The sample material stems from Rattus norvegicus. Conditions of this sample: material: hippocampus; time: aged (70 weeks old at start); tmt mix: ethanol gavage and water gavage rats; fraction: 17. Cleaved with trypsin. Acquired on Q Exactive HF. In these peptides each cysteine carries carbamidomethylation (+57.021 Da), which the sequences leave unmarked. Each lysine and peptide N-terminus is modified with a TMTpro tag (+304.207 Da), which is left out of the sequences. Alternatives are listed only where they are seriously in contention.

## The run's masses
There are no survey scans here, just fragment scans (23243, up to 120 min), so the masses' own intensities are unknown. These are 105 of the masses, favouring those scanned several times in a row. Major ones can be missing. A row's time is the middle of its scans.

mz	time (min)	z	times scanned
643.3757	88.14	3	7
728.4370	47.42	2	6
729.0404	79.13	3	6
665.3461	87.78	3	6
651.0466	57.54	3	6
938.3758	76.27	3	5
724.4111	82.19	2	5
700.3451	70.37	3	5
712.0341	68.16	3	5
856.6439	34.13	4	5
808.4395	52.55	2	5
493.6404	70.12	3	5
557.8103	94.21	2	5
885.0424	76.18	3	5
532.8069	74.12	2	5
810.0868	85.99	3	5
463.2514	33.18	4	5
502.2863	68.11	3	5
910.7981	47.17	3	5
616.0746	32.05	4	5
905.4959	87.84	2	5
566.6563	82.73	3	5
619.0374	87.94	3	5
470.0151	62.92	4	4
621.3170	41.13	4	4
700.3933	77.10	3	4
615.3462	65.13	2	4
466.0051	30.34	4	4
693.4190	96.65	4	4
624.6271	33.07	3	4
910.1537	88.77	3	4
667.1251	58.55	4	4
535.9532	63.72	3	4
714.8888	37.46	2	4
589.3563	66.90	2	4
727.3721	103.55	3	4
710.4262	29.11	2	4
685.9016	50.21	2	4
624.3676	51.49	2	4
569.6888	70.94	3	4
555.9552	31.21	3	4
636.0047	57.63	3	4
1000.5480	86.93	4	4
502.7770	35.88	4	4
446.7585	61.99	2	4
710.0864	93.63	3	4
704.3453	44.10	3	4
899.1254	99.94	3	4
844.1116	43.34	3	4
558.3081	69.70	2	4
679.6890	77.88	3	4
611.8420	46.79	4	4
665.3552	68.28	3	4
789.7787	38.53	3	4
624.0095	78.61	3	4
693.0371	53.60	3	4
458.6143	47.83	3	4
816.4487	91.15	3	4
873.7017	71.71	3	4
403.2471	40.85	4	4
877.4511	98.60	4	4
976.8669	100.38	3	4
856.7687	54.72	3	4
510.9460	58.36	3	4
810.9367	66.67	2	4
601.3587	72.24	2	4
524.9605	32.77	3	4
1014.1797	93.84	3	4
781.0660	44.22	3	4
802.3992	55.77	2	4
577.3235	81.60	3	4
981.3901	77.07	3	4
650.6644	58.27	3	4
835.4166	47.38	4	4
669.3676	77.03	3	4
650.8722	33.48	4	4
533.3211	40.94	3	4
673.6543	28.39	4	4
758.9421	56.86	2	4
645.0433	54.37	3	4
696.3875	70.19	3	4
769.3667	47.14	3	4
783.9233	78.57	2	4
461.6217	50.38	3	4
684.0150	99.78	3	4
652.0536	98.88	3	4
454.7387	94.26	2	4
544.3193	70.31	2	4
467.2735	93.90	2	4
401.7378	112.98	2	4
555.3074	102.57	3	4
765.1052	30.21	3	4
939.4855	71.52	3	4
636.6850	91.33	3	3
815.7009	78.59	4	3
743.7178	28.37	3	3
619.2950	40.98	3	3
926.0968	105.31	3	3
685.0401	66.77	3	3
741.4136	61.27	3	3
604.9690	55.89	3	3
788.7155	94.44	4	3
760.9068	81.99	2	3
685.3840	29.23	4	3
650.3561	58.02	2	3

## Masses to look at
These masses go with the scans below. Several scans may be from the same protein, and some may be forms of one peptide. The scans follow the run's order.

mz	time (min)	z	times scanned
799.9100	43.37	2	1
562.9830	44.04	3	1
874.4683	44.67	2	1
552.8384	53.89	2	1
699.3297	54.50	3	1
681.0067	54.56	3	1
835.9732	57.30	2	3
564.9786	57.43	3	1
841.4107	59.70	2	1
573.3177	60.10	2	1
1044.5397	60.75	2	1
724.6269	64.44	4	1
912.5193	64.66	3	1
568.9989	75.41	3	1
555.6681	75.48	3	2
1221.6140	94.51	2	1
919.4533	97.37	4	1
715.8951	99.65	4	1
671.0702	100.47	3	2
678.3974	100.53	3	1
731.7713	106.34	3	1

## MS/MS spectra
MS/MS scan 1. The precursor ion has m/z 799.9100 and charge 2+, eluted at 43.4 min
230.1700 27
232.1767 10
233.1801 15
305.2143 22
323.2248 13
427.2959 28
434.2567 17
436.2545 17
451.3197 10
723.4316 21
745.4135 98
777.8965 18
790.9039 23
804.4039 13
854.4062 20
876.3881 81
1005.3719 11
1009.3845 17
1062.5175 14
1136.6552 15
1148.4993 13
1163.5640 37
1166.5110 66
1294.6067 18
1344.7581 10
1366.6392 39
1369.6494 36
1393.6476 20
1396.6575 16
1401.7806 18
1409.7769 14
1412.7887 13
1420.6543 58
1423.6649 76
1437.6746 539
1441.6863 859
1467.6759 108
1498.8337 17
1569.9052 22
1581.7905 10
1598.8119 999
Candidates:
* MTAMDNASK plus a sodium ion in place of a proton (+21.982 Da), site not determined, 40%
* something unlisted, 60%
From: ATP synthase F(1) complex subunit gamma, mitochondrial (Atp5f1c, P35435), if the peptide is right
Annotation: 451.3197: y1 +K | 723.4316: y4 +NAS | 1062.5175: y7 +AMD(na) | 1163.5640: y8 +T | 436.2545: b1 +M | 876.3881: b5 | 1148.4993: b8 +NAS | 790.9039: prec-H2O^2+ | 1598.8119: prec | 305.2143: intact tag

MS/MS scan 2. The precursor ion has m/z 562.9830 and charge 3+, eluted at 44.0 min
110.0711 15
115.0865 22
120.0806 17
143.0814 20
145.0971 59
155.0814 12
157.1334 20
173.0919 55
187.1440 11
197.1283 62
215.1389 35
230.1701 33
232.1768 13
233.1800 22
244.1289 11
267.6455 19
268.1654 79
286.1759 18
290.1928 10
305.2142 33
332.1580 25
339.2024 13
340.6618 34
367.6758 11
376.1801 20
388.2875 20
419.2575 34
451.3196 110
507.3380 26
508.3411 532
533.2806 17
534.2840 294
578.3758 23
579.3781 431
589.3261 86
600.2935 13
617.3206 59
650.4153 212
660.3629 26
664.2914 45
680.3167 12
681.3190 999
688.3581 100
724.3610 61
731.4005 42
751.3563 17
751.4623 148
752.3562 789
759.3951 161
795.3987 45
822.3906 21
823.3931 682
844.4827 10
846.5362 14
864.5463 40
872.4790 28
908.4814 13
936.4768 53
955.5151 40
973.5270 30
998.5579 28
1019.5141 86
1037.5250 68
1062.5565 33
Candidates:
* NDM(ox)AALTAAGK, 99%
From: ATP synthase F(1) complex subunit gamma, mitochondrial (Atp5f1c, P35435)
Annotation: 451.3196: y1 +K | 508.3411: y2 +G | 579.3781: y3 +A | 290.1928: y3^2+ | 650.4153: y4 +A | 751.4623: y5 +T | 864.5463: y6 +L | 419.2575: b1 +N | 534.2840: b2 +D | 681.3190: b3 +M(ox) | 752.3562: b4 +A | 823.3931: b5 +A | 936.4768: b6 +L | 1037.5250: b7 +T | 846.5362: y6-H2O | 617.3206: b3-CH4SO | 664.2914: b3-NH3 | 688.3581: b4-CH4SO | 759.3951: b5-CH4SO | 872.4790: b6-CH4SO | 973.5270: b7-CH4SO | 1019.5141: b7-H2O | 724.3610: a4 | 795.3987: a5 | 908.4814: a6 | 115.0865: int(AA-CO) | 143.0814: int(AA) | 145.0971: int(TA-CO) | 155.0814: int(TA-H2O) | 173.0919: int(TA) | 187.1440: int(LT-CO) | 197.1283: int(LT-H2O) | 215.1389: int(LT) | 244.1289: int(TAA) | 268.1654: int(ALT-H2O) | 286.1759: int(ALT) | 305.2142: intact tag

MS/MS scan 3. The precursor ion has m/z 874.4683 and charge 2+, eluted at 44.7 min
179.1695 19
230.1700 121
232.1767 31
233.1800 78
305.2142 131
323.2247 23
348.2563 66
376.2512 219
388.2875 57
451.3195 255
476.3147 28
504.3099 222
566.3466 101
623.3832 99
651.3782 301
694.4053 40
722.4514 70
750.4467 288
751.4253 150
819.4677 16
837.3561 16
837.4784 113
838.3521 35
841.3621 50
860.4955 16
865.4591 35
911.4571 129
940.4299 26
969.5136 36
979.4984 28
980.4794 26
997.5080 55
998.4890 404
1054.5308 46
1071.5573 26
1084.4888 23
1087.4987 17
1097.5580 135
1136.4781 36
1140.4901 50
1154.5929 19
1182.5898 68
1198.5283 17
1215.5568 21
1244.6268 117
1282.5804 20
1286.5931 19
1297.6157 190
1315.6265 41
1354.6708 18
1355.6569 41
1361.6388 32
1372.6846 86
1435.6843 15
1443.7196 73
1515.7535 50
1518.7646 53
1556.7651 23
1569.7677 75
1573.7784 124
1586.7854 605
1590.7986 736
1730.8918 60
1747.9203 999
Candidates:
* AQFVSCGQDK, 99%
From: EMAP like 2 (Eml2, A0A8L2QPN8)
Annotation: 451.3195: y1 +K | 566.3466: y2 +D | 694.4053: y3 +Q | 751.4253: y4 +G | 911.4571: y5 +C | 998.4890: y6 +S | 1097.5580: y7 +V | 1244.6268: y8 +F | 1372.6846: y9 +Q | 376.2512: b1 +A | 504.3099: b2 +Q | 651.3782: b3 +F | 750.4467: b4 +V | 837.4784: b5 +S | 997.5080: b6 +C | 1054.5308: b7 +G | 1182.5898: b8 +Q | 1297.6157: b9 +D | 1354.6708: y9-H2O | 1355.6569: y9-NH3 | 819.4677: b5-H2O | 979.4984: b6-H2O | 980.4794: b6-NH3 | 348.2563: a1 | 476.3147: a2 | 623.3832: a3 | 722.4514: a4 | 969.5136: a6 | 1154.5929: a8 | 865.4591: prec-H2O^2+ | 1747.9203: prec | 305.2142: intact tag

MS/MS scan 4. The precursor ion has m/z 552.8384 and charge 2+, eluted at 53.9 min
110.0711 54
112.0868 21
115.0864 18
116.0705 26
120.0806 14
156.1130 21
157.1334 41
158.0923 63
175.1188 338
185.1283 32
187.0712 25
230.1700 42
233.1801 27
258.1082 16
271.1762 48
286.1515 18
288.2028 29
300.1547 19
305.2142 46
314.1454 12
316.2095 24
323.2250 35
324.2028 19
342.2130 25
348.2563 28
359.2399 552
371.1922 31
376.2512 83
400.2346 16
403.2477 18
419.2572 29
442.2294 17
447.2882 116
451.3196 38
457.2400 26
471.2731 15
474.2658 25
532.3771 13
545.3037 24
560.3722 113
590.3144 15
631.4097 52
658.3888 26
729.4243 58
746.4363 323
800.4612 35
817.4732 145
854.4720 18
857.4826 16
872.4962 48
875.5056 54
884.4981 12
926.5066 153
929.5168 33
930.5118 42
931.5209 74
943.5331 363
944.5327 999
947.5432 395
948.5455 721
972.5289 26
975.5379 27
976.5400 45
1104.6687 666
Candidates:
* AALADALR, 99%
From: EMAP like 2 (Eml2, A0A8L2QPN8)
Annotation: 175.1188: y1 +R | 288.2028: y2 +L | 359.2399: y3 +A | 474.2658: y4 +D | 545.3037: y5 +A | 658.3888: y6 +L | 729.4243: y7 +A | 376.2512: b1 +A | 447.2882: b2 +A | 560.3722: b3 +L | 631.4097: b4 +A | 746.4363: b5 +D | 817.4732: b6 +A | 158.0923: y1-NH3 | 271.1762: y2-NH3 | 342.2130: y3-NH3 | 457.2400: y4-NH3 | 348.2563: a1 | 532.3771: a3 | 1104.6687: prec | 258.1082: int(ADA) | 300.1547: int(LAD) | 371.1922: int(ALAD) | 112.0868: imm. R-NH3 | 305.2142: intact tag

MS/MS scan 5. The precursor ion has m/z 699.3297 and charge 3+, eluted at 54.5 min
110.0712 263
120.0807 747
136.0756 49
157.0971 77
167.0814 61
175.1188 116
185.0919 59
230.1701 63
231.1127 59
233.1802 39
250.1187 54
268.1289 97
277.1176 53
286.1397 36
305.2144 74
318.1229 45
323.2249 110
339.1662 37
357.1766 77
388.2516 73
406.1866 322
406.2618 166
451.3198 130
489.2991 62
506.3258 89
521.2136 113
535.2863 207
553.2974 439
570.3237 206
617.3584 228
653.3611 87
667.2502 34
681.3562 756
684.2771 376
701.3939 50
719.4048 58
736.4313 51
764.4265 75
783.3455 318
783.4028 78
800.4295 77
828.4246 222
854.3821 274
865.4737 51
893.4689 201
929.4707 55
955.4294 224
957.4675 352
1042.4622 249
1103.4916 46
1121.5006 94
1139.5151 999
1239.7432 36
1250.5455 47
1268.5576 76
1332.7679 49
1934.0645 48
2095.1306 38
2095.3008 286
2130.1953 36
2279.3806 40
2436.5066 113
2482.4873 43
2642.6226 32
Candidates:
* TM(ox)QFEPSTAVYDACR, 99%
From: Talin 2 (Tln2, D3ZA84)
Annotation: 175.1188: y1 +R | 406.1866: y3 +AC | 521.2136: y4 +D | 684.2771: y5 +Y | 783.3455: y6 +V | 854.3821: y7 +A | 955.4294: y8 +T | 1042.4622: y9 +S | 1139.5151: y10 +P | 1268.5576: y11 +E | 406.2618: b1 +T | 553.2974: b2 +M(ox) | 681.3562: b3 +Q | 828.4246: b4 +F | 957.4675: b5 +E | 318.1229: y2-NH3 | 667.2502: y5-NH3 | 1121.5006: y10-H2O | 1250.5455: y11-H2O | 489.2991: b2-CH4SO | 535.2863: b2-H2O | 617.3584: b3-CH4SO | 764.4265: b4-CH4SO | 893.4689: b5-CH4SO | 653.3611: a3 | 800.4295: a4 | 929.4707: a5 | 157.0971: int(PS-CO) | 167.0814: int(PS-H2O) | 185.0919: int(PS) | 268.1289: int(PST-H2O) | 277.1176: int(FE) | 286.1397: int(PST) | 357.1766: int(PSTA) | 120.0807: imm. F | 136.0756: imm. Y | 305.2144: intact tag

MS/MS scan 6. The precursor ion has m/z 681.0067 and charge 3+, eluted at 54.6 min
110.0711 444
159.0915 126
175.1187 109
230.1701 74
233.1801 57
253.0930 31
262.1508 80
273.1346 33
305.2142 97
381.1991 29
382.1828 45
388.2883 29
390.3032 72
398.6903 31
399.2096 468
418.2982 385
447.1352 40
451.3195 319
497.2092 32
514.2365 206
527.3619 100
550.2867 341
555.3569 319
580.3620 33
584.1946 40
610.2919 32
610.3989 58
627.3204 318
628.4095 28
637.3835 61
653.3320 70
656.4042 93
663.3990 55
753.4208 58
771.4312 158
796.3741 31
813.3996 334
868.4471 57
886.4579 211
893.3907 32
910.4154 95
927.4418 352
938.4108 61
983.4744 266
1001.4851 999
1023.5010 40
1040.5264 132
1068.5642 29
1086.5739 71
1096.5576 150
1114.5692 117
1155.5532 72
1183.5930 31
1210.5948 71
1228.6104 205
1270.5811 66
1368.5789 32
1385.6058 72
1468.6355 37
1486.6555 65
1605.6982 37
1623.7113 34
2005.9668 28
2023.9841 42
Candidates:
* LHTDDDLNWLDHSR, 99%
From: Talin 2 (Tln2, D3ZA84)
Annotation: 175.1187: y1 +R | 262.1508: y2 +S | 399.2096: y3 +H | 514.2365: y4 +D | 627.3204: y5 +L | 813.3996: y6 +W | 927.4418: y7 +N | 1040.5264: y8 +L | 1155.5532: y9 +D | 1270.5811: y10 +D | 1385.6058: y11 +D | 1486.6555: y12 +T | 1623.7113: y13 +H | 418.2982: b1 +L | 555.3569: b2 +H | 656.4042: b3 +T | 771.4312: b4 +D | 886.4579: b5 +D | 1001.4851: b6 +D | 1114.5692: b7 +L | 1228.6104: b8 +N | 381.1991: y3-H2O | 382.1828: y3-NH3 | 497.2092: y4-NH3 | 610.2919: y5-NH3 | 796.3741: y6-NH3 | 398.6903: y6-NH3^2+ | 910.4154: y7-NH3 | 1023.5010: y8-NH3 | 1368.5789: y11-NH3 | 1468.6355: y12-H2O | 1605.6982: y13-H2O | 753.4208: b4-H2O | 868.4471: b5-H2O | 983.4744: b6-H2O | 1096.5576: b7-H2O | 1210.5948: b8-H2O | 390.3032: a1 | 527.3619: a2 | 628.4095: a3 | 1086.5739: a7 | 253.0930: int(DH) | 447.1352: int(TDDD) | 110.0711: imm. H | 159.0915: imm. W | 305.2142: intact tag

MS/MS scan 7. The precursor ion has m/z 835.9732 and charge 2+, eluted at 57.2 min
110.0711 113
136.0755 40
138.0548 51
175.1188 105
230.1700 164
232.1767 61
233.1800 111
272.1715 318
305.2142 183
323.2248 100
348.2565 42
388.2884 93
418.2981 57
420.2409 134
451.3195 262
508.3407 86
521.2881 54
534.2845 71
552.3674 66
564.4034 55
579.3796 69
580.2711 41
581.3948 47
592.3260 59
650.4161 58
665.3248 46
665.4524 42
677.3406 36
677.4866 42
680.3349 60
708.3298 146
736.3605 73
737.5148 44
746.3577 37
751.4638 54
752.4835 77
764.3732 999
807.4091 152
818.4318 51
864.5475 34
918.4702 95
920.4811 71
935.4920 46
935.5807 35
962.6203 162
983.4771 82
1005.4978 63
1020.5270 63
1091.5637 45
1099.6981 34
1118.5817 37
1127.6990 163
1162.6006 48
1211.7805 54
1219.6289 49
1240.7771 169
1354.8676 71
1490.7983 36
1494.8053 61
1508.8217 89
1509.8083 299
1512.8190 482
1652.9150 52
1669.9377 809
Against scan 2, this peptide measures about 16.00 Da lighter. Recurring here: that scan's b2, y1, y2, y3, y4, y5 and y6. Moved by the same mass: scan 2's b3 to 665.3248, b4 to 736.3605, b6 to 920.4811.
Candidates:
* NDMAALTAAGK, 85%
* something unlisted, 15%
From: ATP synthase F(1) complex subunit gamma, mitochondrial (Atp5f1c, P35435)
Annotation: 451.3195: y1 +K | 508.3407: y2 +G | 579.3796: y3 +A | 650.4161: y4 +A | 751.4638: y5 +T | 864.5475: y6 +L | 935.5807: y7 +A | 534.2845: b2 +ND | 665.3248: b3 +M | 736.3605: b4 +A | 920.4811: b6 +AL | 305.2142: intact tag

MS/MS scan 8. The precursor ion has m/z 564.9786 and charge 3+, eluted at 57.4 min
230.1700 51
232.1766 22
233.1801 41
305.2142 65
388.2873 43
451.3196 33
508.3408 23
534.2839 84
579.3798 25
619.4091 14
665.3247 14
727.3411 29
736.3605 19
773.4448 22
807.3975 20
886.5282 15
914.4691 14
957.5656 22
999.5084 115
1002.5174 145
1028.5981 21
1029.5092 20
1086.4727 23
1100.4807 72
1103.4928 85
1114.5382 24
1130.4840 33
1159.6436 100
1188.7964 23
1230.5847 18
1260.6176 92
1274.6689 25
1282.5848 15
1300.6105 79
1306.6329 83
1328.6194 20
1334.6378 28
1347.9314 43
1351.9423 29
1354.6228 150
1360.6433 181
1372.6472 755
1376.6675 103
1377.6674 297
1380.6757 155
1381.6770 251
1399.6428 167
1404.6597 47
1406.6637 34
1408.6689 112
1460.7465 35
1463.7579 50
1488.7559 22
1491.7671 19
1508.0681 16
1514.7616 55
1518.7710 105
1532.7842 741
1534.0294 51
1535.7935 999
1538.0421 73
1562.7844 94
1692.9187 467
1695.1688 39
Candidates: no reliable match

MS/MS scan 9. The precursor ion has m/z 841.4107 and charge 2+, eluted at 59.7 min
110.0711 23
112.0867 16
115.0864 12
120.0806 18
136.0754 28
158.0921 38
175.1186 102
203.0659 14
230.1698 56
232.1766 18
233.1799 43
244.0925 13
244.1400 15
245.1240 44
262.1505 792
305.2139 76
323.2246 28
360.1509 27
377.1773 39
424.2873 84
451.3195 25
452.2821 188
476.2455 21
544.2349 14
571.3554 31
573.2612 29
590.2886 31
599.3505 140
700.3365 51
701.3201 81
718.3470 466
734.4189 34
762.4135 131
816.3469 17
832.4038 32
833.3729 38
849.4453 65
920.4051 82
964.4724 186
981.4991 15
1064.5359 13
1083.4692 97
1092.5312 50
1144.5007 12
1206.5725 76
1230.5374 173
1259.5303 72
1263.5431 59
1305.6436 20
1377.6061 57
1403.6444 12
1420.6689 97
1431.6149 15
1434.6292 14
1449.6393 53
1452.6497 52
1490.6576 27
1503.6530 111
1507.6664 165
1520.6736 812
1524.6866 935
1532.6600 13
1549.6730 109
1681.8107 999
Candidates:
* FFYSDQNVDSR, 99%
From: Talin 2 (Tln2, D3ZA84)
Annotation: 175.1186: y1 +R | 262.1505: y2 +S | 377.1773: y3 +D | 476.2455: y4 +V | 590.2886: y5 +N | 718.3470: y6 +Q | 833.3729: y7 +D | 920.4051: y8 +S | 1083.4692: y9 +Y | 1230.5374: y10 +F | 452.2821: b1 +F | 599.3505: b2 +F | 762.4135: b3 +Y | 849.4453: b4 +S | 964.4724: b5 +D | 1092.5312: b6 +Q | 1206.5725: b7 +N | 1305.6436: b8 +V | 1420.6689: b9 +D | 158.0921: y1-NH3 | 244.1400: y2-H2O | 245.1240: y2-NH3 | 360.1509: y3-NH3 | 573.2612: y5-NH3 | 700.3365: y6-H2O | 701.3201: y6-NH3 | 816.3469: y7-NH3 | 1403.6444: b9-NH3 | 424.2873: a1 | 571.3554: a2 | 734.4189: a3 | 1064.5359: a6 | 832.4038: prec-H2O^2+ | 1681.8107: prec | 203.0659: int(SD) | 244.0925: int(DQ) | 112.0867: imm. R-NH3 | 120.0806: imm. F | 136.0754: imm. Y | 305.2139: intact tag

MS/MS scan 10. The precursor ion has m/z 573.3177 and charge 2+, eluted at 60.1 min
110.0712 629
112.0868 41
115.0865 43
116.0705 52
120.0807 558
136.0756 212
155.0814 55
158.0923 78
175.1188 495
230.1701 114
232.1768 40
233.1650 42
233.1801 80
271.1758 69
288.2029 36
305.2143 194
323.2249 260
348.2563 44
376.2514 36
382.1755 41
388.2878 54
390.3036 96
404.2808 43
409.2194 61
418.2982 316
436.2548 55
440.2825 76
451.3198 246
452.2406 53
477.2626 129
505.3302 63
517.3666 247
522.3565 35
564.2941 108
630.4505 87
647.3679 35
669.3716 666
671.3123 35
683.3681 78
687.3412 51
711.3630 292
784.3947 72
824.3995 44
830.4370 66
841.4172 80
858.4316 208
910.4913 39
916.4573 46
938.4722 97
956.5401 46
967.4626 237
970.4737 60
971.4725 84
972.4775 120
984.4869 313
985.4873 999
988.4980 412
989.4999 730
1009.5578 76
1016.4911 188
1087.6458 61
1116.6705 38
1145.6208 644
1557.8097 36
Candidates:
* GDSFFIR, 99%
From: Tight junction protein 2 (Tjp2, A0ABK0LFN1)
Annotation: 175.1188: y1 +R | 288.2029: y2 +I | 669.3716: y5 +SFF | 784.3947: y6 +D | 477.2626: b2 +GD | 564.2941: b3 +S | 711.3630: b4 +F | 858.4316: b5 +F | 158.0923: y1-NH3 | 271.1758: y2-NH3 | 683.3681: a4 | 830.4370: a5 | 1145.6208: prec | 382.1755: int(SFF) | 112.0868: imm. R-NH3 | 120.0807: imm. F | 305.2143: intact tag

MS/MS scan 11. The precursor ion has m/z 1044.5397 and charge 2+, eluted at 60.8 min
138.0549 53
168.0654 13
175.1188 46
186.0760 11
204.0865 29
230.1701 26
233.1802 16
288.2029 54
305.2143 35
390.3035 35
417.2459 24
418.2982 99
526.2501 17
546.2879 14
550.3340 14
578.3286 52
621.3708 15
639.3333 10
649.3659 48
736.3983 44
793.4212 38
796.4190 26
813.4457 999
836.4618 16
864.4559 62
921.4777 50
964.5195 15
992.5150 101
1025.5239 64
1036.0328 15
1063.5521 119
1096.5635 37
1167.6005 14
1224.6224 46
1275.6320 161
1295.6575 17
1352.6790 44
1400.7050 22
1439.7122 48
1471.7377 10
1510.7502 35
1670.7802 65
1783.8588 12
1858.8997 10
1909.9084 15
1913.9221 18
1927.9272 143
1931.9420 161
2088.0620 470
Candidates:
* LCASGAGAAPDPAVEEIR, 99%
From: Cytosolic Fe-S cluster assembly factor NUBP1 (Nubp1, Q5I0L4)
Annotation: 175.1188: y1 +R | 288.2029: y2 +I | 417.2459: y3 +E | 546.2879: y4 +E | 813.4457: y7 +PAV | 1025.5239: y9 +PD | 1096.5635: y10 +A | 1167.6005: y11 +A | 1224.6224: y12 +G | 1295.6575: y13 +A | 1352.6790: y14 +G | 1439.7122: y15 +S | 1510.7502: y16 +A | 1670.7802: y17 +C | 418.2982: b1 +L | 578.3286: b2 +C | 649.3659: b3 +A | 736.3983: b4 +S | 793.4212: b5 +G | 864.4559: b6 +A | 921.4777: b7 +G | 992.5150: b8 +A | 1063.5521: b9 +A | 1275.6320: b11 +PD | 796.4190: y7-NH3 | 639.3333: y13-H2O^2+ | 390.3035: a1 | 550.3340: a2 | 621.3708: a3 | 836.4618: a6 | 964.5195: a8 | 1036.0328: prec-NH3^2+ | 2088.0620: prec | 526.2501: int(PAVEE) | 305.2143: intact tag

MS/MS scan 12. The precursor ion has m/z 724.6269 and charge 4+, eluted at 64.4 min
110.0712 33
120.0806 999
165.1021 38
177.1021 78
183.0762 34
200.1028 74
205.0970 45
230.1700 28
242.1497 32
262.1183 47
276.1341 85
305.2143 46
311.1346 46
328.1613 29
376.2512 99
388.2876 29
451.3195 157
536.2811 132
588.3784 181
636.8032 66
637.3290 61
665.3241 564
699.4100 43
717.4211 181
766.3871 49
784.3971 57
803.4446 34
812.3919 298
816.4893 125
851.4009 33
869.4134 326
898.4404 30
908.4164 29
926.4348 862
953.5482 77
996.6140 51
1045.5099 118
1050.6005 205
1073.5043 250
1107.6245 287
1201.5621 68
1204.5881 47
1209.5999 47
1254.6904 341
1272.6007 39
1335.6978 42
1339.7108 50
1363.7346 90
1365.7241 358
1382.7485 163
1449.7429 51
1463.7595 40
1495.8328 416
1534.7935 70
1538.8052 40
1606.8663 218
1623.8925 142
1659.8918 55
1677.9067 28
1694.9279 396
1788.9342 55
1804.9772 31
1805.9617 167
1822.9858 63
Candidates:
* ACEFGGFQAQIQFGPHVEHK, 99%
From: Talin 2 (Tln2, D3ZA84)
Annotation: 451.3195: y1 +K | 588.3784: y2 +H | 717.4211: y3 +E | 816.4893: y4 +V | 953.5482: y5 +H | 1050.6005: y6 +P | 1107.6245: y7 +G | 1254.6904: y8 +F | 1382.7485: y9 +Q | 1495.8328: y10 +I | 1623.8925: y11 +Q | 1694.9279: y12 +A | 1822.9858: y13 +Q | 376.2512: b1 +A | 536.2811: b2 +C | 665.3241: b3 +E | 812.3919: b4 +F | 869.4134: b5 +G | 926.4348: b6 +G | 1073.5043: b7 +F | 1201.5621: b8 +Q | 1272.6007: b9 +A | 699.4100: y3-H2O | 1365.7241: y9-NH3 | 1606.8663: y11-NH3 | 803.4446: y11-H2O^2+ | 1677.9067: y12-NH3 | 1804.9772: y13-H2O | 1805.9617: y13-NH3 | 851.4009: b5-H2O | 908.4164: b6-H2O | 637.3290: a3 | 784.3971: a4 | 898.4404: a6 | 1045.5099: a7 | 177.1021: int(FG-CO) | 200.1028: int(QA) | 205.0970: int(FG) | 242.1497: int(QI) | 262.1183: int(FGG) | 276.1341: int(FQ) | 328.1613: int(QAQ) | 110.0712: imm. H | 120.0806: imm. F | 305.2143: intact tag

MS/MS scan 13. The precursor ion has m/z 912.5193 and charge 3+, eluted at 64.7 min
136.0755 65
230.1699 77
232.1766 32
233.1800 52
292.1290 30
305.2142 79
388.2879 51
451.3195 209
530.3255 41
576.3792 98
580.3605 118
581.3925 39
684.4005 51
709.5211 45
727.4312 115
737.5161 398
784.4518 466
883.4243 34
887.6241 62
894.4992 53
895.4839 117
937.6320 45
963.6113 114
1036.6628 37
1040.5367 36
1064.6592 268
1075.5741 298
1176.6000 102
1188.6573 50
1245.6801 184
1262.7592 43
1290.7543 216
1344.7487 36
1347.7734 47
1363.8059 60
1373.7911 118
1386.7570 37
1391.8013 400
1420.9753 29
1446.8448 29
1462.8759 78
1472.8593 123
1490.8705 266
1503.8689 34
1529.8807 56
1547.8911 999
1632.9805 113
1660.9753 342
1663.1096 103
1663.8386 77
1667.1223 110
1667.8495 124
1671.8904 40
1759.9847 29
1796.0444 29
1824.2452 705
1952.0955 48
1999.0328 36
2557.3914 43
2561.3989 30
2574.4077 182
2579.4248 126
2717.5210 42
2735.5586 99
Candidates:
* KPETPETVGIYQGFEK, 99%
From: Protein kinase C delta type (Prkcd, P09215)
Annotation: 451.3195: y1 +K | 580.3605: y2 +E | 727.4312: y3 +F | 784.4518: y4 +G | 1075.5741: y6 +YQ | 1188.6573: y7 +I | 1245.6801: y8 +G | 1344.7487: y9 +V | 1671.8904: y12 +PET | 1999.0328: y15 +PET | 737.5161: b1 +K | 963.6113: b3 +PE | 1064.6592: b4 +T | 1290.7543: b6 +PE | 1391.8013: b7 +T | 1490.8705: b8 +V | 1547.8911: b9 +G | 1660.9753: b10 +I | 1952.0955: b12 +YQ | 894.4992: y5-H2O | 895.4839: y5-NH3 | 1373.7911: b7-H2O | 1472.8593: b8-H2O | 1529.8807: b9-H2O | 709.5211: a1 | 1036.6628: a4 | 1262.7592: a6 | 1363.8059: a7 | 1462.8759: a8 | 1632.9805: a10 | 2735.5586: prec | 292.1290: int(YQ) | 136.0755: imm. Y | 305.2142: intact tag

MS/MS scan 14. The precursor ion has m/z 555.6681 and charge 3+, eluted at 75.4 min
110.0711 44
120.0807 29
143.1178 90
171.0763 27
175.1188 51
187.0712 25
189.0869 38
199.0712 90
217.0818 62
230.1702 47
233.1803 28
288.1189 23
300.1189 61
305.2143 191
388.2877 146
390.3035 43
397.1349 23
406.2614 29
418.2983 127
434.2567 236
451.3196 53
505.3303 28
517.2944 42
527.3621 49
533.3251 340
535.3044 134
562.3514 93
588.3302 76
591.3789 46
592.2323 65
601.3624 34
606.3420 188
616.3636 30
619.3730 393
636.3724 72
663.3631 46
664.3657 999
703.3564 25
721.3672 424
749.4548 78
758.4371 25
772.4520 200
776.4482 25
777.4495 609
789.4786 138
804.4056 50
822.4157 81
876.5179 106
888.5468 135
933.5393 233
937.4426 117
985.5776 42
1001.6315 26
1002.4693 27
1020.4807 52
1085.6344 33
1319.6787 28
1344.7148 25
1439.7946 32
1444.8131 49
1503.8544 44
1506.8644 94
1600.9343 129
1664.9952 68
Candidates:
* EVMIVGIGE(-h2o)K, 90%
From: ATP synthase F(1) complex subunit gamma, mitochondrial (Atp5f1c, P35435)
Annotation: 451.3196: y1 +K | 562.3514: y2 +E(-h2o) | 619.3730: y3 +G | 789.4786: y5 +GI | 888.5468: y6 +V | 1001.6315: y7 +I | 434.2567: b1 +E | 533.3251: b2 +V | 664.3657: b3 +M | 777.4495: b4 +I | 876.5179: b5 +V | 933.5393: b6 +G | 601.3624: y3-H2O | 772.4520: y5-NH3 | 1085.6344: b8-H2O | 406.2614: a1 | 505.3303: a2 | 636.3724: a3 | 749.4548: a4 | 1664.9952: prec | 305.2143: intact tag

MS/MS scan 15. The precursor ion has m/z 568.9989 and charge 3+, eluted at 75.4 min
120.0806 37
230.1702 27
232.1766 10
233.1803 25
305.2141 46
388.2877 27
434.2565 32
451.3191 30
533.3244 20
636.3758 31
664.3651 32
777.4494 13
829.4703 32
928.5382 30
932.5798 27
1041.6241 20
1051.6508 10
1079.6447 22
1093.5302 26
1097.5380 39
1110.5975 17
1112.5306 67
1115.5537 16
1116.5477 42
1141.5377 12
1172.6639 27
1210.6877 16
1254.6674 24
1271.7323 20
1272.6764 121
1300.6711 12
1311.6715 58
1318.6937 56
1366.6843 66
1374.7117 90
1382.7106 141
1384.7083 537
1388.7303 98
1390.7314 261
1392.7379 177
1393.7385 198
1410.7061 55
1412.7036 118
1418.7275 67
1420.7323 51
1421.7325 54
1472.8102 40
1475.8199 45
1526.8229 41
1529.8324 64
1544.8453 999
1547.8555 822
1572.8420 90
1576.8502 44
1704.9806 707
Candidates:
* EVMIVGIGEK with a sodium ion in place of a proton (+21.982 Da) (unlocalised), 40%
* something unlisted, 60%
From: ATP synthase F(1) complex subunit gamma, mitochondrial (Atp5f1c, P35435), if the peptide is right
Annotation: 451.3191: y1 +K | 829.4703: y5 | 928.5382: y6 +V | 1041.6241: y7 +I | 1172.6639: y8 +M | 1271.7323: y9 +V | 636.3758: y9^2+ | 434.2565: b1 +E | 533.3244: b2 +V | 664.3651: b3 +M | 777.4494: b4 +I | 1254.6674: b9 | 1704.9806: prec | 305.2141: intact tag

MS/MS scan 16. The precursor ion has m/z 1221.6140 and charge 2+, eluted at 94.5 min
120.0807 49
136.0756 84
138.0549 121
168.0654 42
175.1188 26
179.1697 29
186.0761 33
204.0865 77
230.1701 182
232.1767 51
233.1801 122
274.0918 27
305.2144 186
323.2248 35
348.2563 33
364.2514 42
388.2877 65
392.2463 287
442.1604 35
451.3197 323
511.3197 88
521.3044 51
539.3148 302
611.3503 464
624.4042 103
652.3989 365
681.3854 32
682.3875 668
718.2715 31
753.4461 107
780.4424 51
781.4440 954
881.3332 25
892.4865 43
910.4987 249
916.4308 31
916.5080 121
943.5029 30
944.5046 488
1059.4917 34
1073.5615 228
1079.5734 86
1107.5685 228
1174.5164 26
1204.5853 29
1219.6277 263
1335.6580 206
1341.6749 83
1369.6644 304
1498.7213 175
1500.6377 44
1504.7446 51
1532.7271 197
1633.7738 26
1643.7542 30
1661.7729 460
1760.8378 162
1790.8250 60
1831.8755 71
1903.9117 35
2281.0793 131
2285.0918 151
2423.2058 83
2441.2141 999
Candidates:
* SFLEYYDFYEVACK, 99%
From: Ubiquitin-conjugating enzyme E2 Z (Ube2z, Q3B7D1)
Annotation: 451.3197: y1 +K | 611.3503: y2 +C | 682.3875: y3 +A | 910.4987: y5 +EV | 1073.5615: y6 +Y | 1335.6580: y8 +DF | 1498.7213: y9 +Y | 1790.8250: y11 +EY | 1903.9117: y12 +L | 392.2463: b1 +S | 539.3148: b2 +F | 652.3989: b3 +L | 781.4440: b4 +E | 944.5046: b5 +Y | 1107.5685: b6 +Y | 1369.6644: b8 +DF | 1532.7271: b9 +Y | 1661.7729: b10 +E | 1760.8378: b11 +V | 1831.8755: b12 +A | 892.4865: y5-H2O | 521.3044: b2-H2O | 1204.5853: b7-H2O | 1643.7542: b10-H2O | 364.2514: a1 | 511.3197: a2 | 624.4042: a3 | 753.4461: a4 | 916.5080: a5 | 1079.5734: a6 | 1341.6749: a8 | 1633.7738: a10 | 442.1604: int(YYD) | 120.0807: imm. F | 136.0756: imm. Y | 305.2144: intact tag

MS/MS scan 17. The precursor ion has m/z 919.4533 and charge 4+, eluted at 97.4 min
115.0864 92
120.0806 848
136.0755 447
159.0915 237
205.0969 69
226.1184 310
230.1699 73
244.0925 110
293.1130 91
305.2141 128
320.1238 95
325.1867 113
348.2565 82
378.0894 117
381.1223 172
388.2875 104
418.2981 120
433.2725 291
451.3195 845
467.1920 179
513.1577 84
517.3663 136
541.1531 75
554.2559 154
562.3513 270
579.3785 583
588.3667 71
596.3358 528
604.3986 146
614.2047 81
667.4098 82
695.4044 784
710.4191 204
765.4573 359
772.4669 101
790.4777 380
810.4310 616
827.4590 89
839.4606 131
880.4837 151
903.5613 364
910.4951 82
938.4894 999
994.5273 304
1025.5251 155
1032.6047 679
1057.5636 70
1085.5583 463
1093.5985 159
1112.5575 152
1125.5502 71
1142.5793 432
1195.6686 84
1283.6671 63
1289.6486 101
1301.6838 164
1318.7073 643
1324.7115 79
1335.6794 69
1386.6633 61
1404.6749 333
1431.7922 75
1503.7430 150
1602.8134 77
Candidates:
* QYVDQFGFDVVTCCGYLPQVNDWQK, 99%
From: protein-ribulosamine 3-kinase (Fn3krp, F7F739)
Annotation: 451.3195: y1 +K | 579.3785: y2 +Q | 765.4573: y3 +W | 880.4837: y4 +D | 994.5273: y5 +N | 1093.5985: y6 +V | 1318.7073: y8 +PQ | 1431.7922: y9 +L | 433.2725: b1 +Q | 596.3358: b2 +Y | 695.4044: b3 +V | 810.4310: b4 +D | 938.4894: b5 +Q | 1085.5583: b6 +F | 1142.5793: b7 +G | 1289.6486: b8 +F | 1404.6749: b9 +D | 1503.7430: b10 +V | 1602.8134: b11 +V | 562.3513: y2-NH3 | 1301.6838: y8-NH3 | 1125.5502: b7-NH3 | 1386.6633: b9-H2O | 667.4098: a3 | 910.4951: a5 | 1057.5636: a6 | 205.0969: int(FG) | 226.1184: int(PQ) | 244.0925: int(DQ) | 320.1238: int(GFD) | 325.1867: int(PQV) | 378.0894: int(CCG) | 381.1223: int(CGY) | 467.1920: int(FGFD) | 541.1531: int(CCGY) | 554.2559: int(PQVND) | 120.0806: imm. F | 136.0755: imm. Y | 159.0915: imm. W | 305.2141: intact tag

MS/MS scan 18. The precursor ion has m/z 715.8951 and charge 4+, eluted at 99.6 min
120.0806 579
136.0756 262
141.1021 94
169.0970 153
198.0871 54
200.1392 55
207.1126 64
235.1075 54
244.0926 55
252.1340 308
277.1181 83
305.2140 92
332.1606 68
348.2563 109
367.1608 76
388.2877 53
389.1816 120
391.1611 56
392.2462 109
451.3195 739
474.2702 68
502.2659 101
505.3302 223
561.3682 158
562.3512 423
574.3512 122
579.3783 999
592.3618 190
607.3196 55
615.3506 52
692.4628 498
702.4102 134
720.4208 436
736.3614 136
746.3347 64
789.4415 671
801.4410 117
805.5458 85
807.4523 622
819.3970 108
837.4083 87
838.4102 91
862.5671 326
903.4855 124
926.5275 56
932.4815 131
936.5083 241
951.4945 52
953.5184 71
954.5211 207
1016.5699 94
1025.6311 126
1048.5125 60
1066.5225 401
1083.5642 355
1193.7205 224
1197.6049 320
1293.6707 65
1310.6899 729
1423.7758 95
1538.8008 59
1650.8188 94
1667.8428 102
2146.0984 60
Candidates:
* SLSQSFENLLDEPAYGLIQK, 99%
From: TBC1 domain family member 15 (Tbc1d15, A6IGK4)
Annotation: 451.3195: y1 +K | 579.3783: y2 +Q | 692.4628: y3 +I | 805.5458: y4 +L | 862.5671: y5 +G | 1025.6311: y6 +Y | 1193.7205: y8 +PA | 392.2462: b1 +S | 505.3302: b2 +L | 592.3618: b3 +S | 720.4208: b4 +Q | 807.4523: b5 +S | 954.5211: b6 +F | 1083.5642: b7 +E | 1197.6049: b8 +N | 1310.6899: b9 +L | 1423.7758: b10 +L | 1538.8008: b11 +D | 1667.8428: b12 +E | 561.3682: y2-H2O | 562.3512: y2-NH3 | 574.3512: b3-H2O | 702.4102: b4-H2O | 789.4415: b5-H2O | 936.5083: b6-H2O | 1293.6707: b9-NH3 | 1650.8188: b12-NH3 | 926.5275: a6 | 141.1021: int(PA-CO) | 169.0970: int(PA) | 207.1126: int(SF-CO) | 235.1075: int(SF) | 244.0926: int(EN) | 277.1181: int(FE) | 332.1606: int(PAY) | 389.1816: int(PAYG) | 391.1611: int(FEN) | 502.2659: int(PAYGL) | 615.3506: int(PAYGLI) | 120.0806: imm. F | 136.0756: imm. Y | 305.2140: intact tag

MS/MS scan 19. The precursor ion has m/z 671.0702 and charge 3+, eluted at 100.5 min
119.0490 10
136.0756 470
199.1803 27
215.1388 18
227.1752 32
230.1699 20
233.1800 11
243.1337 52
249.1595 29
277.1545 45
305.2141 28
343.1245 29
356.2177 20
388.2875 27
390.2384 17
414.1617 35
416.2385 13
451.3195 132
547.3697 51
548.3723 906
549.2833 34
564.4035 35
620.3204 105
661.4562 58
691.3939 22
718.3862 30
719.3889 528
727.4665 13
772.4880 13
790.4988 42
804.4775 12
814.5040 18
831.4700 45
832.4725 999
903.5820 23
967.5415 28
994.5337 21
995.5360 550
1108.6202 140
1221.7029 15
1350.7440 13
Candidates:
* EDAVLYLLEIPK, 99%
From: Tight junction protein 2 (Tjp2, A0ABK0LFN1)
Annotation: 451.3195: y1 +K | 548.3723: y2 +P | 661.4562: y3 +I | 790.4988: y4 +E | 903.5820: y5 +L | 549.2833: b2 +ED | 620.3204: b3 +A | 719.3889: b4 +V | 832.4725: b5 +L | 995.5360: b6 +Y | 1108.6202: b7 +L | 1221.7029: b8 +L | 1350.7440: b9 +E | 772.4880: y4-H2O | 691.3939: a4 | 804.4775: a5 | 967.5415: a6 | 199.1803: int(LL-CO) | 215.1388: int(LE-CO) | 227.1752: int(LL) | 243.1337: int(LE) | 249.1595: int(LY-CO) | 277.1545: int(LY) | 356.2177: int(LLE) | 390.2384: int(LYL) | 136.0756: imm. Y | 305.2141: intact tag

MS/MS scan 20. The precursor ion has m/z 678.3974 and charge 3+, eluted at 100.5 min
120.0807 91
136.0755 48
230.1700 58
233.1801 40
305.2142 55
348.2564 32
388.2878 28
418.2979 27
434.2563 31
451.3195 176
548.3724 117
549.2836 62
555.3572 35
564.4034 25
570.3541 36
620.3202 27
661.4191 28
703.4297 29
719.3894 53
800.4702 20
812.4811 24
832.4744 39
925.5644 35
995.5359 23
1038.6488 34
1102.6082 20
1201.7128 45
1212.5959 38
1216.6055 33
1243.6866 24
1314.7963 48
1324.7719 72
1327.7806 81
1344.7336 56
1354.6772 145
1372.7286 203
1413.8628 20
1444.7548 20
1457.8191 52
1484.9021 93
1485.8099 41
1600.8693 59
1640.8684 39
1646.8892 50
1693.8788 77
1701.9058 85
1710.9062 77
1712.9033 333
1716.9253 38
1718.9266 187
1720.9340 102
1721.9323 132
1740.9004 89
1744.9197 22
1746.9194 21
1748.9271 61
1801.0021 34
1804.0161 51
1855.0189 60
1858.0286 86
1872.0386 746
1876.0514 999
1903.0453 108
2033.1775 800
Relative to scan 19, the neutral mass is about 21.98 Da heavier. Shared peaks include that scan's b2, b3, b4, b5, b6, y1 and y2. Moved by the same mass: scan 19's b9 to 1372.7286, y4 to 812.4811, y5 to 925.5644.
Candidates:
* EDAVLYLLEIPK with a sodium ion in place of a proton (+21.982 Da); the site is not settled, 90%
From: Tight junction protein 2 (Tjp2, A0ABK0LFN1)
Annotation: 451.3195: y1 +K | 548.3724: y2 +P | 812.4811: y4 +E(na)I | 925.5644: y5 +L | 1038.6488: y6 +L | 1201.7128: y7 +Y | 1314.7963: y8 +L | 1413.8628: y9 +V | 1484.9021: y10 +A | 800.4702: y11^2+ +D | 434.2563: b1 +E | 549.2836: b2 +D | 620.3202: b3 +A | 719.3894: b4 +V | 832.4744: b5 +L | 995.5359: b6 +Y | 1372.7286: b9 +LLE(na) | 1485.8099: b10 +I | 1344.7336: a9 | 1457.8191: a10 | 2033.1775: prec | 136.0755: imm. Y | 305.2142: intact tag

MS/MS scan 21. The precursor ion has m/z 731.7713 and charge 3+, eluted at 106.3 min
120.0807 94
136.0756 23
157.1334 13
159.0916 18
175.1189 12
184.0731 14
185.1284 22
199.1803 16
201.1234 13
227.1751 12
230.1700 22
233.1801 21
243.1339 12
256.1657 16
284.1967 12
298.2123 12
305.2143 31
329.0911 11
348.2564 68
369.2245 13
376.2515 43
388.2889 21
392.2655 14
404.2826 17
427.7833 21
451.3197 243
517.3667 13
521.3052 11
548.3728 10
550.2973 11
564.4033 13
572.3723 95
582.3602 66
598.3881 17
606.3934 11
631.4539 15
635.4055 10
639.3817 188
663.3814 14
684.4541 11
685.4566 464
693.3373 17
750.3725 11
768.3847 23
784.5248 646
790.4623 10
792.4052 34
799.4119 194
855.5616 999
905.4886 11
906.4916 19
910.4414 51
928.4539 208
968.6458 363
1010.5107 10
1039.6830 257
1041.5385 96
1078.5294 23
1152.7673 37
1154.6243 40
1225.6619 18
Candidates:
* APVLVALALIECGMK, 99%
From: Protein tyrosine phosphatase type IVA 2 (Ptp4a2, Q6P9X4)
Annotation: 451.3197: y1 +K | 582.3602: y2 +M | 639.3817: y3 +G | 799.4119: y4 +C | 928.4539: y5 +E | 1041.5385: y6 +I | 1154.6243: y7 +L | 1225.6619: y8 +A | 376.2515: b1 +A | 572.3723: b3 +PV | 685.4566: b4 +L | 784.5248: b5 +V | 855.5616: b6 +A | 968.6458: b7 +L | 1039.6830: b8 +A | 1152.7673: b9 +L | 910.4414: y5-H2O | 348.2564: a1 | 157.1334: int(AL-CO) | 185.1284: int(AL) | 199.1803: int(LI-CO) | 227.1751: int(LI) | 243.1339: int(IE) | 256.1657: int(ALA) | 284.1967: int(LVA) | 298.2123: int(LAL) | 305.2143: intact tag

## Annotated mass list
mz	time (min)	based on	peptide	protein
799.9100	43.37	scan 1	MTAMDNASK and a sodium ion in place of a proton (+21.982 Da), position not fixed by the fragments (only a guess)	Atp5f1c, if the peptide is right
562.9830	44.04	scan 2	NDM(ox)AALTAAGK	Atp5f1c
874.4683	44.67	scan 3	AQFVSCGQDK	Eml2
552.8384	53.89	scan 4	AALADALR	Eml2
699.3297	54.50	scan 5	TM(ox)QFEPSTAVYDACR	Tln2
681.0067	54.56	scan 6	LHTDDDLNWLDHSR	Tln2
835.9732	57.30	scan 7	NDMAALTAAGK	Atp5f1c
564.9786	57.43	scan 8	no label	-
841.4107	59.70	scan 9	FFYSDQNVDSR	Tln2
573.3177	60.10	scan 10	GDSFFIR	Tjp2
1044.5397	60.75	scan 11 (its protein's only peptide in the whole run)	LCASGAGAAPDPAVEEIR	Nubp1 (rests on one peptide)
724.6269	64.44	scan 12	ACEFGGFQAQIQFGPHVEHK	Tln2
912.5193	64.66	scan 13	KPETPETVGIYQGFEK	Prkcd
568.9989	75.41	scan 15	EVMIVGIGEK with a sodium ion in place of a proton (+21.982 Da) (unlocalised) (only a guess)	Atp5f1c, if the peptide is right
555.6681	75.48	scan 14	EVMIVGIGE(-h2o)K	Atp5f1c
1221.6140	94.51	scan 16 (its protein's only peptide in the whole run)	SFLEYYDFYEVACK	Ube2z (rests on one peptide)
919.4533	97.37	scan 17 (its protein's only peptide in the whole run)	QYVDQFGFDVVTCCGYLPQVNDWQK	Fn3krp (rests on one peptide)
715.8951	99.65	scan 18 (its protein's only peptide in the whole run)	SLSQSFENLLDEPAYGLIQK	Tbc1d15 (rests on one peptide)
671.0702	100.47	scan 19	EDAVLYLLEIPK	Tjp2
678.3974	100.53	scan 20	EDAVLYLLEIPK and a sodium ion in place of a proton (+21.982 Da), position not fixed by the fragments	Tjp2
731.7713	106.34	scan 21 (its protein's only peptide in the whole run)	APVLVALALIECGMK	Ptp4a2 (rests on one peptide)

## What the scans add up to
- Scans 2, 7 and 14: 2 peptides of ATP synthase F(1) complex subunit gamma, mitochondrial (Atp5f1c, P35435). These scans cover residues 91-111 of its 273 residues. Scans 1 and 15 may belong here too.
- Scans 3 and 4: 2 peptides of EMAP like 2 (Eml2, A0A8L2QPN8). These scans cover residues 84-91 and 582-591 of its 841 residues.
- Scans 5, 6, 9 and 12: 4 peptides of Talin 2 (Tln2, D3ZA84). These scans cover residues 20-34, 169-182, 201-211 and 239-258 of its 2559 residues.
- Scans 10, 19 and 20: 2 peptides of Tight junction protein 2 (Tjp2, A0ABK0LFN1). These scans cover residues 617-628 and 652-658 of its 1234 residues.